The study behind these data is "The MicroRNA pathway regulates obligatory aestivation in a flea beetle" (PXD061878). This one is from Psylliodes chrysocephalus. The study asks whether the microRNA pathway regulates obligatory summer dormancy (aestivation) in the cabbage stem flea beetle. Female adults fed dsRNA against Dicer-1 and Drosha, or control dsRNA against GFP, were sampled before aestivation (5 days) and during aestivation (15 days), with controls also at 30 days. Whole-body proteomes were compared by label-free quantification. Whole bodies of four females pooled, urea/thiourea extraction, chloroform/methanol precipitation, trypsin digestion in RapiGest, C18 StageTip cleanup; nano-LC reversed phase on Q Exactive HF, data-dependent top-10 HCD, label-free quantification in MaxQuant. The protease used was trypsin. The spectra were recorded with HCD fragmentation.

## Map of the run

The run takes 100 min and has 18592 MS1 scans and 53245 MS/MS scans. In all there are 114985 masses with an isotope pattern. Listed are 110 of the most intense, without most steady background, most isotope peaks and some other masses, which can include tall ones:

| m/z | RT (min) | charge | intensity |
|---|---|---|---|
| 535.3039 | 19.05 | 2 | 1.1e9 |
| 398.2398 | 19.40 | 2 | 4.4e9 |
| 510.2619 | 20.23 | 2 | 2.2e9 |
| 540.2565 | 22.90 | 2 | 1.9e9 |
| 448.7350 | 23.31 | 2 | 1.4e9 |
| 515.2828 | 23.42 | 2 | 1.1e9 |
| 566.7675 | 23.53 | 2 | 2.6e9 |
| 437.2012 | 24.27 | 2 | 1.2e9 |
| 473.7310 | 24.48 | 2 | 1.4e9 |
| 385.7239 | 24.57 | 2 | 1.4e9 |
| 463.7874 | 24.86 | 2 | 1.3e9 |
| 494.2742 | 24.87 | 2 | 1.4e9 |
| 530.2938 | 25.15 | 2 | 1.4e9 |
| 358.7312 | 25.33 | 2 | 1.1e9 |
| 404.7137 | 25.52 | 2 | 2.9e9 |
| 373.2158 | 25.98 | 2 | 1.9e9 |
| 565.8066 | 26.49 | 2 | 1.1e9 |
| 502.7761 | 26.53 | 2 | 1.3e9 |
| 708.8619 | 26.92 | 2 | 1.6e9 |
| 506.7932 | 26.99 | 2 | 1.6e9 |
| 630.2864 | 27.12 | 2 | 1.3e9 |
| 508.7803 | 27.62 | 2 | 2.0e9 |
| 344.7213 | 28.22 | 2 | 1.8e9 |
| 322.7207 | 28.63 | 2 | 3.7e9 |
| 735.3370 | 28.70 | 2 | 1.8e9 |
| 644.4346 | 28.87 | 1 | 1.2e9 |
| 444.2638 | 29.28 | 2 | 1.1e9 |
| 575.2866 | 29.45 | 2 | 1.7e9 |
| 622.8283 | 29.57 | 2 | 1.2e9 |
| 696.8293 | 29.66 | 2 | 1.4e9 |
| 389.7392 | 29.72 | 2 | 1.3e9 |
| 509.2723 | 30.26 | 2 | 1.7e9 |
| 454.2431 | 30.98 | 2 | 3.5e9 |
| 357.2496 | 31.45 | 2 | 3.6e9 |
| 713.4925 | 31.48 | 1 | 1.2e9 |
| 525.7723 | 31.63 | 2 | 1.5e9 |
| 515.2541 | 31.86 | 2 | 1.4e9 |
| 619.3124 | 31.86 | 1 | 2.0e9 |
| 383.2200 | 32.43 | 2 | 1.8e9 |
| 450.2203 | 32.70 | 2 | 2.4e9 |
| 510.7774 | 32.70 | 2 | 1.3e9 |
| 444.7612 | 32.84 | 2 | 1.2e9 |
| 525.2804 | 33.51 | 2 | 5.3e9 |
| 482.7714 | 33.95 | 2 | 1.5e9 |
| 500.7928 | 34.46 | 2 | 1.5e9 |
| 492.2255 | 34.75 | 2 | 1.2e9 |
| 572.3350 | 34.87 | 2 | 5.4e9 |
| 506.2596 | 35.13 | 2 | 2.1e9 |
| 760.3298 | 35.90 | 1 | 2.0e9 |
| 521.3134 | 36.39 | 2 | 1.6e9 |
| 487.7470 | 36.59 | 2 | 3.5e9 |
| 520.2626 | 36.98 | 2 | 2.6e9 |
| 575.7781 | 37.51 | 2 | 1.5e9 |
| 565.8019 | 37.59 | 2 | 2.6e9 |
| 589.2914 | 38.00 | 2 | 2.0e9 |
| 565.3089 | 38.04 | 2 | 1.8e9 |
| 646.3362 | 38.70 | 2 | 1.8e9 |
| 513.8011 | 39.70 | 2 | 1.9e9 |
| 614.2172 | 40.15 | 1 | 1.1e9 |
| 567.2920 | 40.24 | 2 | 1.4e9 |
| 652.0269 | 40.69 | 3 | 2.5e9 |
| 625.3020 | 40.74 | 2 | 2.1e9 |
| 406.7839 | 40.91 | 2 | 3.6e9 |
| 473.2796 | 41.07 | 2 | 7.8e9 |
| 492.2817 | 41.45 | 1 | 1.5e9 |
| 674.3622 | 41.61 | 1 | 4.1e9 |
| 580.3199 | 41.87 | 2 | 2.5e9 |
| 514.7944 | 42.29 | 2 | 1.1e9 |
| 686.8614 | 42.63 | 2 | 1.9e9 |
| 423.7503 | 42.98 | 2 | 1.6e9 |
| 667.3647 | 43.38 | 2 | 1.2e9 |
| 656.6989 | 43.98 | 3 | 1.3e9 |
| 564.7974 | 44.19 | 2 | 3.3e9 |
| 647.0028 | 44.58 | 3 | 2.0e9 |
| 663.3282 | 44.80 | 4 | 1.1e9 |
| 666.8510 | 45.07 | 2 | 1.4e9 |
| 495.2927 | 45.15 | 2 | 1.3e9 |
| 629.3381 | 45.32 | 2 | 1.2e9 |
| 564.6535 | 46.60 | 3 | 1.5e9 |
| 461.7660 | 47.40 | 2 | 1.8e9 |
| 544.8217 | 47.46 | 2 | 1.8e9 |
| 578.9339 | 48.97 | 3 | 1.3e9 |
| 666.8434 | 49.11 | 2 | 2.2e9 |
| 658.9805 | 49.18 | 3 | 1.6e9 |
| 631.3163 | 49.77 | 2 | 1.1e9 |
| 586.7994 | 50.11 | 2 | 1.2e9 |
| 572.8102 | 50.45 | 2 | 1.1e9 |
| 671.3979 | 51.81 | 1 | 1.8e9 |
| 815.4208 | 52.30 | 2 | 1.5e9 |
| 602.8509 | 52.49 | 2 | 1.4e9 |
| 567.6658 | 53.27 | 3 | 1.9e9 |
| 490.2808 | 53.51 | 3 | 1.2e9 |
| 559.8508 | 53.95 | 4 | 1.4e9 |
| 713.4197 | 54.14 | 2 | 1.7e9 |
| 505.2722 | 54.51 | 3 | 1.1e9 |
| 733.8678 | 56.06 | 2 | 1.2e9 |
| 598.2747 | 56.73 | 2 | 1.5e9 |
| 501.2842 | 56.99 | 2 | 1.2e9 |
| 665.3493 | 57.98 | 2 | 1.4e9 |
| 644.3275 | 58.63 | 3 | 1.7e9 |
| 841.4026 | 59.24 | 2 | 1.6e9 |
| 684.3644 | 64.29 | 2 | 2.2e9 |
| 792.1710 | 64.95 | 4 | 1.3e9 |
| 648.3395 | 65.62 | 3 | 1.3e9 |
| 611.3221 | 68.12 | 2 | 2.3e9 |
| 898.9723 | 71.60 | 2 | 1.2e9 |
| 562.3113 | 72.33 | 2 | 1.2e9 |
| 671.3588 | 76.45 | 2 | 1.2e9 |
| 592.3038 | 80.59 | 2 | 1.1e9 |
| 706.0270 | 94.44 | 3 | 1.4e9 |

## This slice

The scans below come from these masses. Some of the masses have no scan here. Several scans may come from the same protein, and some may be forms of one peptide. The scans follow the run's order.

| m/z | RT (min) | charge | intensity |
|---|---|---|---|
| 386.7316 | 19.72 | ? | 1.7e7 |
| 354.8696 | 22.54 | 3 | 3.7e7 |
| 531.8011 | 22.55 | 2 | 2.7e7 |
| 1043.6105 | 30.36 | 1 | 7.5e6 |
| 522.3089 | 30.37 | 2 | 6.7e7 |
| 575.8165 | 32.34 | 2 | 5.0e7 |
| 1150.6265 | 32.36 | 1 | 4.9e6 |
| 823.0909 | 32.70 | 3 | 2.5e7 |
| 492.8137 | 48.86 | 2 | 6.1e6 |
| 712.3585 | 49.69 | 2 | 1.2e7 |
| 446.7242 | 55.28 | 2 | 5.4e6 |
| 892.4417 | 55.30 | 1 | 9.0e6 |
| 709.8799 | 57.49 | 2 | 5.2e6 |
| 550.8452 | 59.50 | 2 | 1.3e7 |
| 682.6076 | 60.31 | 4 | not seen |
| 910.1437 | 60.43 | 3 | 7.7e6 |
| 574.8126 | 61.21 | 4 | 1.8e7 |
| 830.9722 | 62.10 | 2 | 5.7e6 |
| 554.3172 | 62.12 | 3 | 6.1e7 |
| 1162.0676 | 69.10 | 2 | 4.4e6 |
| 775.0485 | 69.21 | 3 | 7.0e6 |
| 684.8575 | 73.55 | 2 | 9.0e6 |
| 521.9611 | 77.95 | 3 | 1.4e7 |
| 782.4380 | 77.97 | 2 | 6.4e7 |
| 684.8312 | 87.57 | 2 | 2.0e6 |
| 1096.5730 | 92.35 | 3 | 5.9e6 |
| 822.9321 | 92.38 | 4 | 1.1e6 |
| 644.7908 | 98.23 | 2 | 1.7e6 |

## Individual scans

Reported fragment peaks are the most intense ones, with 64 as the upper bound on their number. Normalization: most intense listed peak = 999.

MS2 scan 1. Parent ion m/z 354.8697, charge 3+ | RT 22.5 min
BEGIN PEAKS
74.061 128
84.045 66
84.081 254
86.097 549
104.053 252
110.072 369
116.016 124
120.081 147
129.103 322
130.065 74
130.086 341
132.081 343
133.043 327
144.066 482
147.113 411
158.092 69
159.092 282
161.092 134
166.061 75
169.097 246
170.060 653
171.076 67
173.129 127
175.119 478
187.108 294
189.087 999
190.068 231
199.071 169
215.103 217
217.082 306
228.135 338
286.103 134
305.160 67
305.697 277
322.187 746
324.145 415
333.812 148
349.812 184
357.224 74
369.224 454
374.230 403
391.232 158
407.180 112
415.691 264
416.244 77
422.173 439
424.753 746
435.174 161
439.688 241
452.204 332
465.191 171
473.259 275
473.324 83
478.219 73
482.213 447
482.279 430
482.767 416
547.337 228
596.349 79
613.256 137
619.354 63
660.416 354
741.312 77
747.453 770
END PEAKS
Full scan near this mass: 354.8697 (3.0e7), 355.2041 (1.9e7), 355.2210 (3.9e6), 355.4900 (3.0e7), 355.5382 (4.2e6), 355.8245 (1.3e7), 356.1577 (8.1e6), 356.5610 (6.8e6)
Peak assignments:
y1(2+)	74.061
immonium K-NH3	84.081
immonium L/I	86.097
immonium F	120.081
y1-H2O	129.103
y1-NH3	130.086
y1	147.113
a2	187.108
b2	215.103
SIR internal	357.224
y6(2+)	374.230
y3	391.232
y7-NH3(2+)	416.244
y7(2+)	424.753
y8-H2O(2+)	473.259
y4	547.337
y5	660.416
y6	747.453
Plausible peptides:
1) VDTSIRPFK [secure]
From: Epoxide hydrolase (PSYICH_LOCUS5560, A0A9P0GB51)

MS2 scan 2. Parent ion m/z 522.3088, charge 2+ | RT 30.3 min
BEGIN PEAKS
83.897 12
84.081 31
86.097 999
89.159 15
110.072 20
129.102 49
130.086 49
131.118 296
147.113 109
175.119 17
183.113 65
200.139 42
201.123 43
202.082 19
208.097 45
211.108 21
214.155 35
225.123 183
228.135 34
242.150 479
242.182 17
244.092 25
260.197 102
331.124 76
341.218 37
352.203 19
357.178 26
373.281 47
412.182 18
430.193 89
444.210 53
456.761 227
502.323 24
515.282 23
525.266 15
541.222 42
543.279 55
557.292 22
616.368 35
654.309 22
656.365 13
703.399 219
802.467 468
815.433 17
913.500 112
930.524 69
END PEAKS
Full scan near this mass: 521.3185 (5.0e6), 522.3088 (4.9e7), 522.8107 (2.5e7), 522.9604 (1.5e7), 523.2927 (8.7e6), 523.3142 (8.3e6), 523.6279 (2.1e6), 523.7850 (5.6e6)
Peak assignments:
immonium K-NH3	84.081
immonium L/I	86.097
y1-H2O	129.102
y1-NH3	130.086
y1	147.113
QV-CO internal	200.139
SN internal	202.082
a2	214.155
b2-NH3	225.123
QV internal	228.135
b2	242.150
NE internal	244.092
y2	260.197
SNE internal	331.124
b3	341.218
y6(2+)	352.203
NEI internal	357.178
y3	373.281
VSNE internal	430.193
SNEI internal	444.210
y8-H2O(2+)	456.761
y4	502.323
b5-NH3	525.266
y5	616.368
b6-NH3	654.309
y6	703.399
y7	802.467
y8-NH3	913.500
y8	930.524
Plausible peptides:
1) IQVSNEILK [secure]
From: Epoxide hydrolase (PSYICH_LOCUS5560, A0A9P0GB51)

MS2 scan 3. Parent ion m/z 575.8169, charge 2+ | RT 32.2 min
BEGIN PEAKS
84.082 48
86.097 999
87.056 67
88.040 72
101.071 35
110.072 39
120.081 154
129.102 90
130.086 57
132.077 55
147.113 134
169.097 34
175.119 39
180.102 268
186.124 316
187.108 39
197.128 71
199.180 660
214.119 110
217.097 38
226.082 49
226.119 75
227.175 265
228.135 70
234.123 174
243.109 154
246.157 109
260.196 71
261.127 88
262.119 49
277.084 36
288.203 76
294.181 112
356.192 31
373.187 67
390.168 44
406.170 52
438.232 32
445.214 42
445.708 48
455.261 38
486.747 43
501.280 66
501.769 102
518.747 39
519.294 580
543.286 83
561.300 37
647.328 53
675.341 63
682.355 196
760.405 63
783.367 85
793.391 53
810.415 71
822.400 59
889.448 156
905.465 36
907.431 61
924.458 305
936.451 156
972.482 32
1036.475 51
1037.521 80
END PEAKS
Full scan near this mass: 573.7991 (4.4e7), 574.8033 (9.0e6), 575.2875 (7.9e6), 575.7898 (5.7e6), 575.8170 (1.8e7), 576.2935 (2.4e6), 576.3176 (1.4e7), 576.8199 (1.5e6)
Peak assignments:
immonium K-NH3	84.082
immonium L/I	86.097
immonium N	87.056
immonium Q	101.071
immonium F	120.081
y1-H2O	129.102
y1-NH3	130.086
y1	147.113
a2	199.180
PQ internal	226.119
b2	227.175
LN internal	228.135
NQ internal	243.109
y2	294.181
LNQ internal	356.192
PQF internal	373.187
NQY internal	406.170
y4-H2O	501.280
y4	519.294
y5	682.355
y6-NH3	793.391
y6	810.415
y7-NH3	907.431
y7	924.458
Plausible peptides:
1) ILNQYPQFK [secure]
From: Epoxide hydrolase (PSYICH_LOCUS5560, A0A9P0GB51)

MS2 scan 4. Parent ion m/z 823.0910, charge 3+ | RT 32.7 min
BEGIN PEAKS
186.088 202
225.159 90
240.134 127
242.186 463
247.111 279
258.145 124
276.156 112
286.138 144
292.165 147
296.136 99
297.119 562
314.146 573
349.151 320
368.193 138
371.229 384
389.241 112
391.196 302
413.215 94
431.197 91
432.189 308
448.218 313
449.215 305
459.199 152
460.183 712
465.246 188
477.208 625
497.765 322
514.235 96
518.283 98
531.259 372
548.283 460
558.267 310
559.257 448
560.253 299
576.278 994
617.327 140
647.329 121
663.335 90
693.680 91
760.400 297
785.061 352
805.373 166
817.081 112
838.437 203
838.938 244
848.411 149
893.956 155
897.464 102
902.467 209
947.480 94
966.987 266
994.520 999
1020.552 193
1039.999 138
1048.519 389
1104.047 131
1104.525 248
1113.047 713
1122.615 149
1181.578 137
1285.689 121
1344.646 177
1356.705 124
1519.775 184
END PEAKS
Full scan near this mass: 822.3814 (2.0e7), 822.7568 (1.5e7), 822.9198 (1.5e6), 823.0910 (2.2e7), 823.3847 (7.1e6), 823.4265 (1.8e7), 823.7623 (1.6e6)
Peak assignments: none made
Plausible peptides: no peptide assigned

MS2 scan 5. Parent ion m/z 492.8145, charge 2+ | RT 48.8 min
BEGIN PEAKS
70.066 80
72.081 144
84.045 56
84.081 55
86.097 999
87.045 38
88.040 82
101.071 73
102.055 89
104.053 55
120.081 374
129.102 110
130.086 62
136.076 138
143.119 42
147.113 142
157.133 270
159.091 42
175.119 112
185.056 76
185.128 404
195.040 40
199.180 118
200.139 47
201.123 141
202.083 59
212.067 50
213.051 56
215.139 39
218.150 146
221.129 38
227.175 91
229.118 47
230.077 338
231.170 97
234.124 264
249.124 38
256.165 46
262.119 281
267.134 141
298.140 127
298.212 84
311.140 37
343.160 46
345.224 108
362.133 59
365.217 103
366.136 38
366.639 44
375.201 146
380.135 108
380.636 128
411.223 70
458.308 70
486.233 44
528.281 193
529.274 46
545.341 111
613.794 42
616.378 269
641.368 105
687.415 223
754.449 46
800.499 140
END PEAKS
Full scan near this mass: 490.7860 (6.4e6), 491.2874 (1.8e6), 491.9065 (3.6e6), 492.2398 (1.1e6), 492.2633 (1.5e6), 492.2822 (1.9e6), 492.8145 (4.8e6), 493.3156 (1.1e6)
Peak assignments:
immonium L/I	86.097
a2	157.133
y1	175.119
b2	185.128
ALA internal	256.165
b3	298.212
y3	345.224
y4	458.308
y5	545.341
y6	616.378
y7	687.415
y8	800.499
Plausible peptides:
1) LALAASLGLR [secure]
From: GHMP kinase N-terminal domain-containing protein (PSYICH_LOCUS8220, A0A9P0CZL2)
Likely interfering peptide: DNLLYFAK/2 at m/z 492.26, with y1 147.113, y2 218.150, b2 230.077, b3 343.160, y3 365.217, y4 528.281, y5 641.368, y6 754.449

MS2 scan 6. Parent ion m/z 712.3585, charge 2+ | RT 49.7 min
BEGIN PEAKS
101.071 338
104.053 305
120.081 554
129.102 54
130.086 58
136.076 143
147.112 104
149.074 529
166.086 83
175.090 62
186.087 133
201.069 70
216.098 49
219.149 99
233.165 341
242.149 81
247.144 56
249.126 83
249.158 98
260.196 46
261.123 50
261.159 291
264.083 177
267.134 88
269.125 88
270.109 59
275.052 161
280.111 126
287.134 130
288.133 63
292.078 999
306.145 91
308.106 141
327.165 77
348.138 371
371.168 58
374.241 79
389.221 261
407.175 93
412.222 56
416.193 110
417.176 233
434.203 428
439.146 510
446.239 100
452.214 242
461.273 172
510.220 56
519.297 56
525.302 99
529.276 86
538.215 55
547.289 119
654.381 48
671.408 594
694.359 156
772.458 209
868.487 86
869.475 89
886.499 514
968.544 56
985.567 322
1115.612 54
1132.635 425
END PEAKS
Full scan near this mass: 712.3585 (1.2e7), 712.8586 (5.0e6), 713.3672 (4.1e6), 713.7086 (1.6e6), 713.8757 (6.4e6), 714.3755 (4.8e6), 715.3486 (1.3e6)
Peak assignments:
immonium M	104.053
immonium F	120.081
y1-H2O	129.102
y1-NH3	130.086
y1	147.112
NT internal	216.098
FV-CO internal	219.149
FV internal	247.144
y2	260.196
a2	264.083
C[Carbamidomethyl]F-CO internal	280.111
b2	292.078
C[Carbamidomethyl]F internal	308.106
y3	374.241
C[Carbamidomethyl]FV internal	407.175
VNTP internal	412.222
b3	439.146
y4	461.273
a4	510.220
PLSNI internal	525.302
b4	538.215
y6-NH3	654.381
y6	671.408
y7	772.458
y8-H2O	868.487
y8-NH3	869.475
y8	886.499
y9-NH3	968.544
y9	985.567
y10-NH3	1115.612
y10	1132.635
Plausible peptides:
1) MC[Carbamidomethyl]FVNTPLSNIK [secure]
From: Epoxide hydrolase (PSYICH_LOCUS5560, A0A9P0GB51)

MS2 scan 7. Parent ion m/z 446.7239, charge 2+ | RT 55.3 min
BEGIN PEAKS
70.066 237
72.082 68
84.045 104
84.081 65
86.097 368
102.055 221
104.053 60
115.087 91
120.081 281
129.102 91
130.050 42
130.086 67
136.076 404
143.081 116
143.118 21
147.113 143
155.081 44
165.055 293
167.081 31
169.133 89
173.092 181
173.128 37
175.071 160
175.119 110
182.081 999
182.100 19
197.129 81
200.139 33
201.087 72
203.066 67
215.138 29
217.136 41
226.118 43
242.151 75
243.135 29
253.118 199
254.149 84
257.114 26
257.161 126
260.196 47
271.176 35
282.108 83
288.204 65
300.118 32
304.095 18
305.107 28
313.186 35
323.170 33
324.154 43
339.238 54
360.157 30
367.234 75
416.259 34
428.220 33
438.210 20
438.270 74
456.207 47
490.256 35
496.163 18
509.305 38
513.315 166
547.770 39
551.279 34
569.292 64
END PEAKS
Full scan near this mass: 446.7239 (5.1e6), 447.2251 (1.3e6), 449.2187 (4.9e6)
Peak assignments:
immonium P	70.066
immonium V	72.082
immonium L/I	86.097
AA-CO internal	115.087
immonium Y	136.076
AA internal	143.081
PV-CO internal	169.133
a2	175.071
y1	182.081
PV internal	197.129
b2	203.066
GLA internal	242.151
y2	253.118
PVG internal	254.149
b3-H2O	282.108
b3	300.118
GLAA internal	313.186
y3	324.154
PVGL internal	367.234
prec-NH3(2+)	438.210
PVGLA internal	438.270
b5	456.207
PVGLAA internal	509.305
b6-H2O	551.279
b6	569.292
Plausible peptides:
1) DSPVGLAAY [secure]
From: Epoxide hydrolase (PSYICH_LOCUS5560, A0A9P0GB51)

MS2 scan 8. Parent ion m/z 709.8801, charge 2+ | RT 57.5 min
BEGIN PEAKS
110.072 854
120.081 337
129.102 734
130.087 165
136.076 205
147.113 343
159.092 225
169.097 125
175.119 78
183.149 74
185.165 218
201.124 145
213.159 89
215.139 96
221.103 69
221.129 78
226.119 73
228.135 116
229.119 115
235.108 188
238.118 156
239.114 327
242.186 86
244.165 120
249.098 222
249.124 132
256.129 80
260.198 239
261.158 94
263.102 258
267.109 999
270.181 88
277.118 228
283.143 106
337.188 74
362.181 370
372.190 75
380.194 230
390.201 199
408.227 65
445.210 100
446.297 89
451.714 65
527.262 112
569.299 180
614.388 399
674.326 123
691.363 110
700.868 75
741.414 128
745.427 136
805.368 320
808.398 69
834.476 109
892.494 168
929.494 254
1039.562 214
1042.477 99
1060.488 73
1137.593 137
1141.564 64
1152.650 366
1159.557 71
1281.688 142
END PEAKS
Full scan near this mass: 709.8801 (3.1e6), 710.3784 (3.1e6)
Peak assignments:
immonium F	120.081
y1-H2O	129.102
y1-NH3	130.087
y1	147.113
a2	249.124
b2	277.118
b3-H2O	372.190
b3	390.201
prec-NH3(2+)	700.868
y8	929.494
Plausible peptides:
1) EFIVPEVTIDQK as its M+1 isotope [outside chance]
2) KERNFGEPSNIK [outside chance]
From: Protein takeout-like (PSYICH_LOCUS2426, A0A9P0G4A9), if the peptide is right

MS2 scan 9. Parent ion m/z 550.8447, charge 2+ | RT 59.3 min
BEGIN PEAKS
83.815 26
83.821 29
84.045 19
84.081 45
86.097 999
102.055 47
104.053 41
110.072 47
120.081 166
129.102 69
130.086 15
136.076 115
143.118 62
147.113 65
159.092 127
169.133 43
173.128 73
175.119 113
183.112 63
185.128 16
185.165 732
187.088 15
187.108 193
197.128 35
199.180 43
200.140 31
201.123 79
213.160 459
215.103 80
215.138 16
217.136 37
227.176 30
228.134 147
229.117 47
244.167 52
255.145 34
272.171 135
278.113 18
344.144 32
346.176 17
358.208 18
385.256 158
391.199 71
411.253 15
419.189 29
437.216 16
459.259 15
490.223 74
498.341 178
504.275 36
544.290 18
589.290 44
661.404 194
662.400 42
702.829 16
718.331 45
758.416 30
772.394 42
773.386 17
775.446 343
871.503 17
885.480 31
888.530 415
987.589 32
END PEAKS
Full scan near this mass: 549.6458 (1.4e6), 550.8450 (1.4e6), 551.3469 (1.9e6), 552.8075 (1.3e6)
Peak assignments:
immonium L/I	86.097
immonium Y	136.076
y1	175.119
a2	185.165
LL-CO internal	199.180
IN-CO internal	200.140
b2	213.160
LL internal	227.176
IN internal	228.134
y2-NH3	255.145
y2	272.171
NY internal	278.113
y3	385.256
INY internal	391.199
y4	498.341
y5	661.404
y6-NH3	758.416
y6	775.446
y7-NH3	871.503
y7	888.530
Plausible peptides:
1) LVINYLLPR [secure]
From: Ig-like domain-containing protein (PSYICH_LOCUS12108, A0A9P0D7V3)

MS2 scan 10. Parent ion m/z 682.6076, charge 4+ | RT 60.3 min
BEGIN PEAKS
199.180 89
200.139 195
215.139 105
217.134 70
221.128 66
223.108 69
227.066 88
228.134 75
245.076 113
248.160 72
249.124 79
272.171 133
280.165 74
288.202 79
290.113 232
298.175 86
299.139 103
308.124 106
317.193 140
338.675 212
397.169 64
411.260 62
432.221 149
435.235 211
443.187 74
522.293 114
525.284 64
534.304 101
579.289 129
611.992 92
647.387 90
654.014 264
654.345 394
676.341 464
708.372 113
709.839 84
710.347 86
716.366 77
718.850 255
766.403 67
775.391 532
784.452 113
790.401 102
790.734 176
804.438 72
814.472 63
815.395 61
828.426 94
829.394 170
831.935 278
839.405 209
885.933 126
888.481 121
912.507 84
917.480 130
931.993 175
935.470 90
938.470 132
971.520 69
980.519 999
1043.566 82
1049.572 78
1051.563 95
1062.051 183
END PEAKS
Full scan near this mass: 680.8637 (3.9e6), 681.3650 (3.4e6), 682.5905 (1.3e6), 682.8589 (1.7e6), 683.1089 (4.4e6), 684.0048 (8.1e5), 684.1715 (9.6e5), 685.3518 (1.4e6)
Peak assignments:
y2	272.171
PSL-H2O internal	280.165
GSY-H2O internal	290.113
PSL internal	298.175
GSY internal	308.124
PSLI internal	411.260
y3	435.235
y8(2+)	525.284
y4	534.304
y5	647.387
y16(3+)	654.014
y16(3+) iso1	654.345
y17(3+)	708.372
y11-H2O(2+)	709.839
y11-NH3(2+)	710.347
y11(2+)	718.850
y12(2+)	775.391
y6	784.452
y13(2+)	831.935
y14(2+)	888.481
y7	912.507
y15(2+)	931.993
y16-H2O(2+)	971.520
y16(2+)	980.519
y8	1049.572
y17(2+)	1062.051
Plausible peptides:
1) LALGSYYPSLIIEEEHQHLVYPR [secure]
From: Epoxide hydrolase (PSYICH_LOCUS5560, A0A9P0GB51)

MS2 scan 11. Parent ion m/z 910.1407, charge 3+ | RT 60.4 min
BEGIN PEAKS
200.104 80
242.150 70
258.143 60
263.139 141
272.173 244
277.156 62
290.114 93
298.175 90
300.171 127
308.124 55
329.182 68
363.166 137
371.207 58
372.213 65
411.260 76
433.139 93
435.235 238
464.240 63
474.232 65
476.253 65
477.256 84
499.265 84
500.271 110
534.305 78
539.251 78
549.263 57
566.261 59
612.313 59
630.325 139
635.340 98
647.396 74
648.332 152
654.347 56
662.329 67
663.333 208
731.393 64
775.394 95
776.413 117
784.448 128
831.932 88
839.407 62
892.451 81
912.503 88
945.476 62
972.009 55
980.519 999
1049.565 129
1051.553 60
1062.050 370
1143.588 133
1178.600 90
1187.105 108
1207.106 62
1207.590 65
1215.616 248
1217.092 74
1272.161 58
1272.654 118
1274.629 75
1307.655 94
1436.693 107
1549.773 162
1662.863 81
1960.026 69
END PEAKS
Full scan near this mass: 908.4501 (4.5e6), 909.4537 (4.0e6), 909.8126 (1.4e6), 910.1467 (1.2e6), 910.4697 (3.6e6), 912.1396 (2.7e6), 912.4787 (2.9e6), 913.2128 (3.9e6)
Peak assignments:
ALG internal	242.150
VY internal	263.139
y2	272.173
GSY-H2O internal	290.114
PSL internal	298.175
GSY internal	308.124
ALGS internal	329.182
PSLI internal	411.260
y3	435.235
y4	534.305
y5	647.396
y12(2+)	775.394
y6	784.448
y13(2+)	831.932
y7	912.503
y16-NH3(2+)	972.009
y16(2+)	980.519
y8	1049.565
y17(2+)	1062.050
y18(2+)	1143.588
y9	1178.600
y19(2+)	1187.105
y20-NH3(2+)	1207.106
y20(2+)	1215.616
y21(2+)	1272.161
y21(2+) iso1	1272.654
y10	1307.655
y11	1436.693
y12	1549.773
y13	1662.863
y16	1960.026
Plausible peptides:
1) LALGSYYPSLIIEEEHQHLVYPR as its M+1 isotope [secure]
From: Epoxide hydrolase (PSYICH_LOCUS5560, A0A9P0GB51)

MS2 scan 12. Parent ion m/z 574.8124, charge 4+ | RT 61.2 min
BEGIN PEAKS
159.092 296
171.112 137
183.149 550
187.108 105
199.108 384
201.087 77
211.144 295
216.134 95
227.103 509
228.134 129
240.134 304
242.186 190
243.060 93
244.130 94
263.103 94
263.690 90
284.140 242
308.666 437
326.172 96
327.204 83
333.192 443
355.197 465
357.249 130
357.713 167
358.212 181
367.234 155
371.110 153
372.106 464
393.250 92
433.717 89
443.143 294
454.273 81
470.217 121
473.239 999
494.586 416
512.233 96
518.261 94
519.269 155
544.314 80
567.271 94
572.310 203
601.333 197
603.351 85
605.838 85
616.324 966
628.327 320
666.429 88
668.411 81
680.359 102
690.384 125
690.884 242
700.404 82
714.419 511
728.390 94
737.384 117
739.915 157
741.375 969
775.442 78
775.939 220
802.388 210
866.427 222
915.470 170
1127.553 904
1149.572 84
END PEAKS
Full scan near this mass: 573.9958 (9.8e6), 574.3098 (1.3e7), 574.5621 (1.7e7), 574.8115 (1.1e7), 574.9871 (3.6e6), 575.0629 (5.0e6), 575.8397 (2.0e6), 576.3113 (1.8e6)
Peak assignments:
immonium W	159.092
LG internal	171.112
PI-CO internal	183.149
PE-CO internal	199.108
PI internal	211.144
PE internal	227.103
b2	242.186
FD internal	263.103
PW internal	284.140
y4(2+)	308.666
VPE internal	326.172
y2	333.192
PEK internal	355.197
b6(2+)	357.713
PIF internal	358.212
PWW internal	470.217
PIFD internal	473.239
y12(3+)	494.586
PDLGE internal	512.233
y3	519.269
PIFDV internal	572.310
y4	616.324
y10(2+)	628.327
PEKPDL internal	680.359
b12(2+)	690.384
b12(2+) iso1	690.884
b6	714.419
y12(2+)	741.375
b14(2+)	775.442
b14(2+) iso1	775.939
y6	802.388
y7	915.470
y9	1127.553
Plausible peptides:
1) IKPIFDVPEKPDLGEPWWK as its M+2 isotope [secure]
From: Epoxide hydrolase (PSYICH_LOCUS5560, A0A9P0GB51)

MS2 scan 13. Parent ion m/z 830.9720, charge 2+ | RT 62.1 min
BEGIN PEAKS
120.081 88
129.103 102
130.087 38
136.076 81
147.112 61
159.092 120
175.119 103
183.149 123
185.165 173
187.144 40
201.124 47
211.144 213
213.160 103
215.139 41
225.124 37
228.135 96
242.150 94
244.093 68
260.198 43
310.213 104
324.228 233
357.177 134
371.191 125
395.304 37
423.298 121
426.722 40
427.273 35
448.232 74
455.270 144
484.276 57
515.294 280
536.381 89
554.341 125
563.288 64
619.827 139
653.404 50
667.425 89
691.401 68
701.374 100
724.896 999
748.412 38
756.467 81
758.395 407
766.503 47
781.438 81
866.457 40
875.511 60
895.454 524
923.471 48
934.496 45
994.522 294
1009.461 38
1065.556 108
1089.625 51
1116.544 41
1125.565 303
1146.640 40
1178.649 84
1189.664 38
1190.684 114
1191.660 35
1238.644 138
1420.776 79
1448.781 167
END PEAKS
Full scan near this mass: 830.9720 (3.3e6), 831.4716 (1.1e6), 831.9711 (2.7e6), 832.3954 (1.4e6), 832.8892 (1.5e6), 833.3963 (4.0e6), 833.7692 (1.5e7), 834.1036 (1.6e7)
Peak assignments:
immonium W	159.092
y1	175.119
LP-CO internal	183.149
a2	185.165
LP internal	211.144
b2	213.160
b3	310.213
LPL internal	324.228
y7-NH3(2+)	371.191
a4	395.304
b4	423.298
y8(2+)	448.232
PLLM internal	455.270
y5	515.294
b5	536.381
PLLMV internal	554.341
y10(2+)	563.288
y11(2+)	619.827
b6	667.425
PLLMVH internal	691.401
y6	701.374
y13(2+)	724.896
y7	758.395
y14(2+)	781.438
y8	895.454
y9	994.522
y10	1125.565
b10	1146.640
y11	1238.644
y13	1448.781
Plausible peptides:
1) VLPLLMVHGWPGSVR [secure]
From: Epoxide hydrolase (PSYICH_LOCUS5560, A0A9P0GB51)

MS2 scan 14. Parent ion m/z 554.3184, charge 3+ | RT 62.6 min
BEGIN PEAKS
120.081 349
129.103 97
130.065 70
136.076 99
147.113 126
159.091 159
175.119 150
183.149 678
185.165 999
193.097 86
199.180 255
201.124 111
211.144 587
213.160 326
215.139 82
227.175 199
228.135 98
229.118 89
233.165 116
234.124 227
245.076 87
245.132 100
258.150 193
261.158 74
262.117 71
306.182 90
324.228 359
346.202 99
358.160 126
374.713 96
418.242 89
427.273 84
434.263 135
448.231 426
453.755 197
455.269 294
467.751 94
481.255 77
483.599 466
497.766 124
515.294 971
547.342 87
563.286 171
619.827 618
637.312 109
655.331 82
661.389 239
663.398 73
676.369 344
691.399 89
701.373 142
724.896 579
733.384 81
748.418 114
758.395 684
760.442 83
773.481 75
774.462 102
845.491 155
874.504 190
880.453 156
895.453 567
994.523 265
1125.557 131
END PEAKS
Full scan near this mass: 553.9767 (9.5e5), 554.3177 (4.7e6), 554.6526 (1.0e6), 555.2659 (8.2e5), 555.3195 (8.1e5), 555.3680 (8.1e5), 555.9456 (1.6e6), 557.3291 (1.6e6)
The same neutral mass as scan 13, in a different charge state. Shared peaks include scan 13's y7, y8, y8(2+), y9, y10, y10(2+), y11(2+) and y13(2+).
Peak assignments:
immonium W	159.091
y1	175.119
LP-CO internal	183.149
a2	185.165
LL-CO internal	199.180
LP internal	211.144
b2	213.160
LL internal	227.175
LM internal	245.132
y5(2+)	258.150
LPL internal	324.228
y4	418.242
y8(2+)	448.231
PLLM internal	455.269
y13(3+)	483.599
y9(2+)	497.766
y5	515.294
y10(2+)	563.286
y11(2+)	619.827
y12(2+)	676.369
PLLMVH internal	691.399
y6	701.373
y13(2+)	724.896
y7	758.395
y8	895.453
y9	994.523
y10	1125.557
Plausible peptides:
1) VLPLLMVHGWPGSVR [secure]
From: Epoxide hydrolase (PSYICH_LOCUS5560, A0A9P0GB51)

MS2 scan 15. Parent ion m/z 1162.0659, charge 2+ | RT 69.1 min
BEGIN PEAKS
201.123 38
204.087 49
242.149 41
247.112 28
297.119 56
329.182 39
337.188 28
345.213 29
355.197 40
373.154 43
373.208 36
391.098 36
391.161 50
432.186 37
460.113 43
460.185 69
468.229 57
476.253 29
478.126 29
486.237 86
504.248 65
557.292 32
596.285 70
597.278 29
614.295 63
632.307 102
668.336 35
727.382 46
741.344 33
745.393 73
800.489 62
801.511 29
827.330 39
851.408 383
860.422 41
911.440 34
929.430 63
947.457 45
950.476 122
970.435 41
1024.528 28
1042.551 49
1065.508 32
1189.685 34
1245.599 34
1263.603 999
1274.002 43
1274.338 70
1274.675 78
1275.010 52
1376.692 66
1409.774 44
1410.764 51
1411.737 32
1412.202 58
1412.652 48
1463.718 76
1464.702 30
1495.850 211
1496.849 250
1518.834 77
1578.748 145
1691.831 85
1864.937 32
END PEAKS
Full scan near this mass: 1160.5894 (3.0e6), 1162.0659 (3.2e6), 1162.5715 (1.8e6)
Peak assignments:
SL internal	201.123
LQ internal	242.149
SLQ internal	329.182
VPSA internal	355.197
b4-H2O	373.154
b4	391.161
a5	476.253
b5-H2O	486.237
b5	504.248
y5	596.285
b6-H2O	614.295
b6	632.307
b7-H2O	727.382
b7	745.393
y8	851.408
b8	860.422
b9-H2O	929.430
b9	947.457
y9	950.476
y10	1065.508
y12-H2O	1245.599
y12	1263.603
y13	1376.692
y14	1463.718
y15	1578.748
y16	1691.831
Plausible peptides:
1) ATMSLQIDSIPTDVPSAC[Carbamidomethyl]AAFK [secure]
From: Epoxide hydrolase (PSYICH_LOCUS5560, A0A9P0GB51)

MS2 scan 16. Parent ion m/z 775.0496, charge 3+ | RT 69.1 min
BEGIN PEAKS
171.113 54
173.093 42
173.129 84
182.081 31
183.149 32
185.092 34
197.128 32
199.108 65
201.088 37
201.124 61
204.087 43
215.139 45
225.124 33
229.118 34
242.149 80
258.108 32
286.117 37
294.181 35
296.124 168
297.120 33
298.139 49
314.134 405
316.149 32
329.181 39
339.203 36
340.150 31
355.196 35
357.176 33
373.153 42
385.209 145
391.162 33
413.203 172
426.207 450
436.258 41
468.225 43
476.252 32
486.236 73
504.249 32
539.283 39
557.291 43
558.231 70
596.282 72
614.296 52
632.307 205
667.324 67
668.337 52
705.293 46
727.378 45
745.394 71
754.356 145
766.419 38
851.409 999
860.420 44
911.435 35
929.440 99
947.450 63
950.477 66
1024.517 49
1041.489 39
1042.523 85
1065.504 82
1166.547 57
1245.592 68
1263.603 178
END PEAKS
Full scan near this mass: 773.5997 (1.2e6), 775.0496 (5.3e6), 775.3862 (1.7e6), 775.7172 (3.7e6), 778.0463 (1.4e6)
The same neutral mass as scan 15, at another charge and at about the same time. The peaks in common include scan 15's b7, b8, b9, y5, y8, y9, y10 and y12.
Peak assignments:
PT-CO internal	171.113
b2	173.093
SL-CO internal	173.129
PS internal	185.092
VP internal	197.128
PT internal	199.108
SL internal	201.124
ID internal	229.118
LQ internal	242.149
y2	294.181
PTD-H2O internal	296.124
IDS-H2O internal	298.139
PTD internal	314.134
IDS internal	316.149
SLQ internal	329.181
VPSA internal	355.196
QID internal	357.176
b4-H2O	373.153
b4	391.162
DSIP internal	413.203
y8(2+)	426.207
y4	436.258
a5	476.252
b5-H2O	486.236
b5	504.249
PSAC[Carbamidomethyl]AA internal	558.231
y5	596.282
b6-H2O	614.296
b6	632.307
y6	667.324
b7-H2O	727.378
b7	745.394
y7	754.356
y8	851.409
b8	860.420
b9-H2O	929.440
b9	947.450
y9	950.477
b10-H2O	1042.523
y10	1065.504
y11	1166.547
y12-H2O	1245.592
y12	1263.603
Plausible peptides:
1) ATMSLQIDSIPTDVPSAC[Carbamidomethyl]AAFK [secure]
From: Epoxide hydrolase (PSYICH_LOCUS5560, A0A9P0GB51)

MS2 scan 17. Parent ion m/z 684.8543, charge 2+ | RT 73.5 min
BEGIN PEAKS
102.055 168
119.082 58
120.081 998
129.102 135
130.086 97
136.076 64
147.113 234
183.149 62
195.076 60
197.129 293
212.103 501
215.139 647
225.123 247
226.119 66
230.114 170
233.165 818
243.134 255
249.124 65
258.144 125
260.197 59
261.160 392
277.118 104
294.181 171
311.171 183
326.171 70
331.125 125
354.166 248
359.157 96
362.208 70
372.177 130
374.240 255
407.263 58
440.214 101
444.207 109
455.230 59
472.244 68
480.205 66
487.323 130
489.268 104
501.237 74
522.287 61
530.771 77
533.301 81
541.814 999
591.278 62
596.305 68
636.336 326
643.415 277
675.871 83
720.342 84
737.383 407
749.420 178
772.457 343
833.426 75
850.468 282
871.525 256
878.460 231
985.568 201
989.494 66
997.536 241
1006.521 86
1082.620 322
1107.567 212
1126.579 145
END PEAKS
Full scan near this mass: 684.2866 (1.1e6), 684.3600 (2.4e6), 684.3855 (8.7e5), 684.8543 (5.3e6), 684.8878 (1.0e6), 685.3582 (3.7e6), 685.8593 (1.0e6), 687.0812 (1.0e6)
Peak assignments:
a1	102.055
immonium F	120.081
y1-H2O	129.102
y1-NH3	130.086
y1	147.113
a2	215.139
b2-H2O	225.123
b2	243.134
y2	294.181
TND internal	331.125
b3-H2O	354.166
FLT internal	362.208
b3	372.177
y3	407.263
LTND internal	444.207
b4-H2O	501.237
y4	522.287
y5	636.336
y6	737.383
y7	850.468
y8	997.536
y9	1126.579
Plausible peptides:
1) ELEFLTNDIFK [secure]
From: Protein takeout-like (PSYICH_LOCUS2426, A0A9P0G4A9)

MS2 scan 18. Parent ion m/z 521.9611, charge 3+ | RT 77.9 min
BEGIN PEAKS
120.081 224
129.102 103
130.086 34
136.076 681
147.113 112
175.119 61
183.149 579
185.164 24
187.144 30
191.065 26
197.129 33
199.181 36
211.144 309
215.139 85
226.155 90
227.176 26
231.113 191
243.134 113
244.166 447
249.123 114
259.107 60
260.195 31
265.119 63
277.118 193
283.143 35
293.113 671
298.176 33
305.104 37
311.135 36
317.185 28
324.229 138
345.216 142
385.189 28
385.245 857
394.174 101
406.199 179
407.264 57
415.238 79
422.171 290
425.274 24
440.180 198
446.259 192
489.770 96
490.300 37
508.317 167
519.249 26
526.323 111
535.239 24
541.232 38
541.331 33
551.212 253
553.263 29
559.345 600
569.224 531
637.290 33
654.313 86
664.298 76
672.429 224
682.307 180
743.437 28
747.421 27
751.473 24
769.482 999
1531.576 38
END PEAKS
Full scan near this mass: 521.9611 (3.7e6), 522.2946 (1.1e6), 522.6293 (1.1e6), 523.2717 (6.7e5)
Peak assignments:
immonium F	120.081
y1-H2O	129.102
y1-NH3	130.086
immonium Y	136.076
y1	147.113
IP-CO internal	183.149
LT-CO internal	187.144
LT-H2O internal	197.129
II-CO internal	199.181
IP internal	211.144
LT internal	215.139
y2-H2O	226.155
II internal	227.176
EI internal	243.134
y2	244.166
a2	249.123
b2-H2O	259.107
YE-CO internal	265.119
b2	277.118
YE internal	293.113
IIP internal	324.229
y3	345.216
y7(2+)	385.245
YEI internal	406.199
b3-H2O	422.171
PILT internal	425.274
b3	440.180
y4	446.259
PILTT internal	526.323
a4	541.232
y5-H2O	541.331
b4-H2O	551.212
FYEI internal	553.263
y5	559.345
b4	569.224
a5	654.313
b5-H2O	664.298
y6	672.429
b5	682.307
y7-H2O	751.473
y7	769.482
Plausible peptides:
1) EFYEIIPILTTPK [secure]
From: Epoxide hydrolase (PSYICH_LOCUS5560, A0A9P0GB51)

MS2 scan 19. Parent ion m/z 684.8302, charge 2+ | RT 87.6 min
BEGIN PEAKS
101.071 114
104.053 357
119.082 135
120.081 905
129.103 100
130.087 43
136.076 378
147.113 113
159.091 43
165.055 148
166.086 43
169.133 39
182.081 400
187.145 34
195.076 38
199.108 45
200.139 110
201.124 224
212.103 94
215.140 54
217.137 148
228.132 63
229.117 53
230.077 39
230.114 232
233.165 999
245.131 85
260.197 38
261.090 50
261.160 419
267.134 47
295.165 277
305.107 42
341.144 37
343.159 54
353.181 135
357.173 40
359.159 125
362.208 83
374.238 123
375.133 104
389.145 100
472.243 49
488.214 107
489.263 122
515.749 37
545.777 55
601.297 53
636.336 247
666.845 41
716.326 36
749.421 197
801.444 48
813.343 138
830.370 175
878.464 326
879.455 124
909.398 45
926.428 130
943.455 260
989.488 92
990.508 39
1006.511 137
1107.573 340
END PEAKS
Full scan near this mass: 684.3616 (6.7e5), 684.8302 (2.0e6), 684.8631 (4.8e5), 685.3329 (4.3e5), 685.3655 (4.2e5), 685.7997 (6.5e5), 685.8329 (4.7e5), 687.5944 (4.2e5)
Peak assignments:
immonium M	104.053
immonium Y	136.076
y1	182.081
b2	261.090
y2	295.165
LDN internal	343.159
ENL internal	357.173
b3	375.133
b4	488.214
b5	601.297
b6	716.326
b7-NH3	813.343
b7	830.370
b8-NH3	926.428
b8	943.455
Plausible peptides:
1) MENLLDNIMIY [secure]
From: Epoxide hydrolase (PSYICH_LOCUS5560, A0A9P0GB51)

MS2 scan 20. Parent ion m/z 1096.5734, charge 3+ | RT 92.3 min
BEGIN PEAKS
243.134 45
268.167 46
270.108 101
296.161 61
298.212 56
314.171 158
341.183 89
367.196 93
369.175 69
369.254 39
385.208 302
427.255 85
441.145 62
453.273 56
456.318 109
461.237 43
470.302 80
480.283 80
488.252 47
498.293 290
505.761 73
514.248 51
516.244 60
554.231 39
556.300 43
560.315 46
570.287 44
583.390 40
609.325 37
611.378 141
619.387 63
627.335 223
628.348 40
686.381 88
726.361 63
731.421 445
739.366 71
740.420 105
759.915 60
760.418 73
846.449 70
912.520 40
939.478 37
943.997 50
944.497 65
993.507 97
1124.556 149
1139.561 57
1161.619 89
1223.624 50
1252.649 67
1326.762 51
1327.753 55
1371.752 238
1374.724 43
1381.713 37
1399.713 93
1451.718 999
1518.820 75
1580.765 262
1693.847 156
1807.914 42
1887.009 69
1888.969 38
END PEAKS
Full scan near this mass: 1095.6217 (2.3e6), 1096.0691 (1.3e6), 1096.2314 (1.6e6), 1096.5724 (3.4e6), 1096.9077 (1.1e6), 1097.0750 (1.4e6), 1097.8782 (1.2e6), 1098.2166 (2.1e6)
Peak assignments:
y4	456.318
y5	619.387
y12(2+)	686.381
b7	739.366
y13(2+)	759.915
y13(2+) iso1	760.418
b9	939.478
y17(2+)	943.997
y17(2+) iso1	944.497
b11	1139.561
y10	1161.619
b12	1252.649
y12	1371.752
b13-H2O	1381.713
b13	1399.713
y13	1518.820
y17	1887.009
Plausible peptides:
1) QTDPPTVSIAELFPDGVFPIGEIQDYPLVK as its M+2 isotope [probable]
From: Methionine aminopeptidase 2 (PSYICH_LOCUS2544, A0A9P0G9B6)

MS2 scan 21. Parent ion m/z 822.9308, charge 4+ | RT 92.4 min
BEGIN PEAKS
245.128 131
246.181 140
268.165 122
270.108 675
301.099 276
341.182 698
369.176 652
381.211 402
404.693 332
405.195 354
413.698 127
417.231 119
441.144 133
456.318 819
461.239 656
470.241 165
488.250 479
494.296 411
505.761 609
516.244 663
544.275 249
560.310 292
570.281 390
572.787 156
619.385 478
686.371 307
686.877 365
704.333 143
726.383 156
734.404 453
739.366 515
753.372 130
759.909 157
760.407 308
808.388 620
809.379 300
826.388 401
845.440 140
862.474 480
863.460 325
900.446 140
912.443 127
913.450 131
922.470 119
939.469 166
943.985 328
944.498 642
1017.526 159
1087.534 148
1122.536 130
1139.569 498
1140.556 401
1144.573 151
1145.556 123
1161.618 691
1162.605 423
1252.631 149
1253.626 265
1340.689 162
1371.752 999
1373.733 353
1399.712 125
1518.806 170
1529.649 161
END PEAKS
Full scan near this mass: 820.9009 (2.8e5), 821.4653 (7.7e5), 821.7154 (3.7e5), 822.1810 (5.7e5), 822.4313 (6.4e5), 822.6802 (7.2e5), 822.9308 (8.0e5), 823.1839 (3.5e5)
Peak assignments:
FP internal	245.128
y2	246.181
PIG internal	268.165
PDG internal	270.108
PDGV internal	369.176
y4	456.318
AELF internal	461.239
PDGVF internal	516.244
y10-NH3(2+)	572.787
y5	619.385
y12(2+)	686.371
y12(2+) iso1	686.877
y6	734.404
b7	739.366
y13(2+)	759.909
y13(2+) iso1	760.407
b8-H2O	808.388
b8-NH3	809.379
b8	826.388
y7-NH3	845.440
y7	862.474
b9-NH3	922.470
b9	939.469
y17(2+)	943.985
y18(2+)	1017.526
b11-NH3	1122.536
b11	1139.569
y10-NH3	1144.573
y10	1161.618
b12	1252.631
b12 iso1	1253.626
y12	1371.752
b13	1399.712
y13	1518.806
Plausible peptides:
1) QTDPPTVSIAELFPDGVFPIGEIQDYPLVK as its M+3 isotope [probable]
From: Methionine aminopeptidase 2 (PSYICH_LOCUS2544, A0A9P0G9B6)

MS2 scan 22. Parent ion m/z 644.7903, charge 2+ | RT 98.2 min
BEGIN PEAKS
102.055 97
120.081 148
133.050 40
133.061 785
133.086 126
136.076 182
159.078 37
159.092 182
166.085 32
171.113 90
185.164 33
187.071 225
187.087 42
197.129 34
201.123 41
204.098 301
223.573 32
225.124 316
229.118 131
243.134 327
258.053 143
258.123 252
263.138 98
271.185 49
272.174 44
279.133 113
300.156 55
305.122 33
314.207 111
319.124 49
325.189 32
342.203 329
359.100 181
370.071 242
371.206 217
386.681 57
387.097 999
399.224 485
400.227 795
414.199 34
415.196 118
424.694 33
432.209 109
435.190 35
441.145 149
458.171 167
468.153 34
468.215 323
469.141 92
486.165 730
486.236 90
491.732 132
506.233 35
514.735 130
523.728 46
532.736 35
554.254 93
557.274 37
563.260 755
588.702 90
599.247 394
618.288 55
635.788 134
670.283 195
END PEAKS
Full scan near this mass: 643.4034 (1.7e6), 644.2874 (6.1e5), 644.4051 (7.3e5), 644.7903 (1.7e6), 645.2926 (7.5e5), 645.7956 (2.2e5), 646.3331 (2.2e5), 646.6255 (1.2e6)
Peak assignments: none made
Plausible peptides: unidentified

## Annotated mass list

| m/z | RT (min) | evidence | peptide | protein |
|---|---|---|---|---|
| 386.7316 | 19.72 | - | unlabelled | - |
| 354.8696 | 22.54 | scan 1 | VDTSIRPFK | Epoxide hydrolase (A0A9P0GB51) |
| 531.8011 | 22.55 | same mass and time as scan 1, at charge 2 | VDTSIRPFK | Epoxide hydrolase (A0A9P0GB51) |
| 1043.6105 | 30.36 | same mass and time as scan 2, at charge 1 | IQVSNEILK | Epoxide hydrolase (A0A9P0GB51) |
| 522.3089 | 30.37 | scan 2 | IQVSNEILK | Epoxide hydrolase (A0A9P0GB51) |
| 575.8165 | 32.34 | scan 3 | ILNQYPQFK | Epoxide hydrolase (A0A9P0GB51) |
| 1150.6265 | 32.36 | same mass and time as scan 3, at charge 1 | ILNQYPQFK | Epoxide hydrolase (A0A9P0GB51) |
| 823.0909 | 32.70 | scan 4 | unlabelled | - |
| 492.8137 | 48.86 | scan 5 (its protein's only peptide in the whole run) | LALAASLGLR | GHMP kinase N-terminal domain-containing protein (A0A9P0CZL2) (rests on one peptide) |
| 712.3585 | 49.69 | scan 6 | MC[Carbamidomethyl]FVNTPLSNIK | Epoxide hydrolase (A0A9P0GB51) |
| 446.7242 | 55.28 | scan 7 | DSPVGLAAY | Epoxide hydrolase (A0A9P0GB51) |
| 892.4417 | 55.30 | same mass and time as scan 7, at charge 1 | DSPVGLAAY | Epoxide hydrolase (A0A9P0GB51) |
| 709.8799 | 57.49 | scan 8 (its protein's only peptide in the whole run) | EFIVPEVTIDQK as its M+1 isotope (only a guess) | Protein takeout-like (A0A9P0G4A9), if the peptide is right (rests on one peptide) |
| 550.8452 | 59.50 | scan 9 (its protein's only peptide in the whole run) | LVINYLLPR | Ig-like domain-containing protein (A0A9P0D7V3) (rests on one peptide) |
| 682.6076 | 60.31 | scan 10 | LALGSYYPSLIIEEEHQHLVYPR | Epoxide hydrolase (A0A9P0GB51) |
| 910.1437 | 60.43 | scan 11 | LALGSYYPSLIIEEEHQHLVYPR as its M+1 isotope | Epoxide hydrolase (A0A9P0GB51) |
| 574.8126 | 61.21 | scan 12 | IKPIFDVPEKPDLGEPWWK as its M+2 isotope | Epoxide hydrolase (A0A9P0GB51) |
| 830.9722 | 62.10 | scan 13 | VLPLLMVHGWPGSVR | Epoxide hydrolase (A0A9P0GB51) |
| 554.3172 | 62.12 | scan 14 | VLPLLMVHGWPGSVR | Epoxide hydrolase (A0A9P0GB51) |
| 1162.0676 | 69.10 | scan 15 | ATMSLQIDSIPTDVPSAC[Carbamidomethyl]AAFK | Epoxide hydrolase (A0A9P0GB51) |
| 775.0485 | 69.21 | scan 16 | ATMSLQIDSIPTDVPSAC[Carbamidomethyl]AAFK | Epoxide hydrolase (A0A9P0GB51) |
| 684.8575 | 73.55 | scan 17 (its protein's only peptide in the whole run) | ELEFLTNDIFK | Protein takeout-like (A0A9P0G4A9) (rests on one peptide) |
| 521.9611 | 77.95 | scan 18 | EFYEIIPILTTPK | Epoxide hydrolase (A0A9P0GB51) |
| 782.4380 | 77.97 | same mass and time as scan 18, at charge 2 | EFYEIIPILTTPK | Epoxide hydrolase (A0A9P0GB51) |
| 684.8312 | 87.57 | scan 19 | MENLLDNIMIY | Epoxide hydrolase (A0A9P0GB51) |
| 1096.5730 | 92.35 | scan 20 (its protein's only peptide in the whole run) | QTDPPTVSIAELFPDGVFPIGEIQDYPLVK as its M+2 isotope | Methionine aminopeptidase 2 (A0A9P0G9B6) (rests on one peptide) |
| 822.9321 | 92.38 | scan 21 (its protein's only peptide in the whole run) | QTDPPTVSIAELFPDGVFPIGEIQDYPLVK as its M+3 isotope | Methionine aminopeptidase 2 (A0A9P0G9B6) (rests on one peptide) |
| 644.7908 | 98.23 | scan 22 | unlabelled | - |

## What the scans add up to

- Scans 1, 2, 3, 6, 7, 10, 11, 12, 13, 14, 15, 16, 18 and 19: 11 peptides of Epoxide hydrolase (PSYICH_LOCUS5560, A0A9P0GB51). These scans cover residues 23-41, 48-65, 114-122, 145-172, 251-285, 315-323, 350-360 and 380-401 of its 463 residues.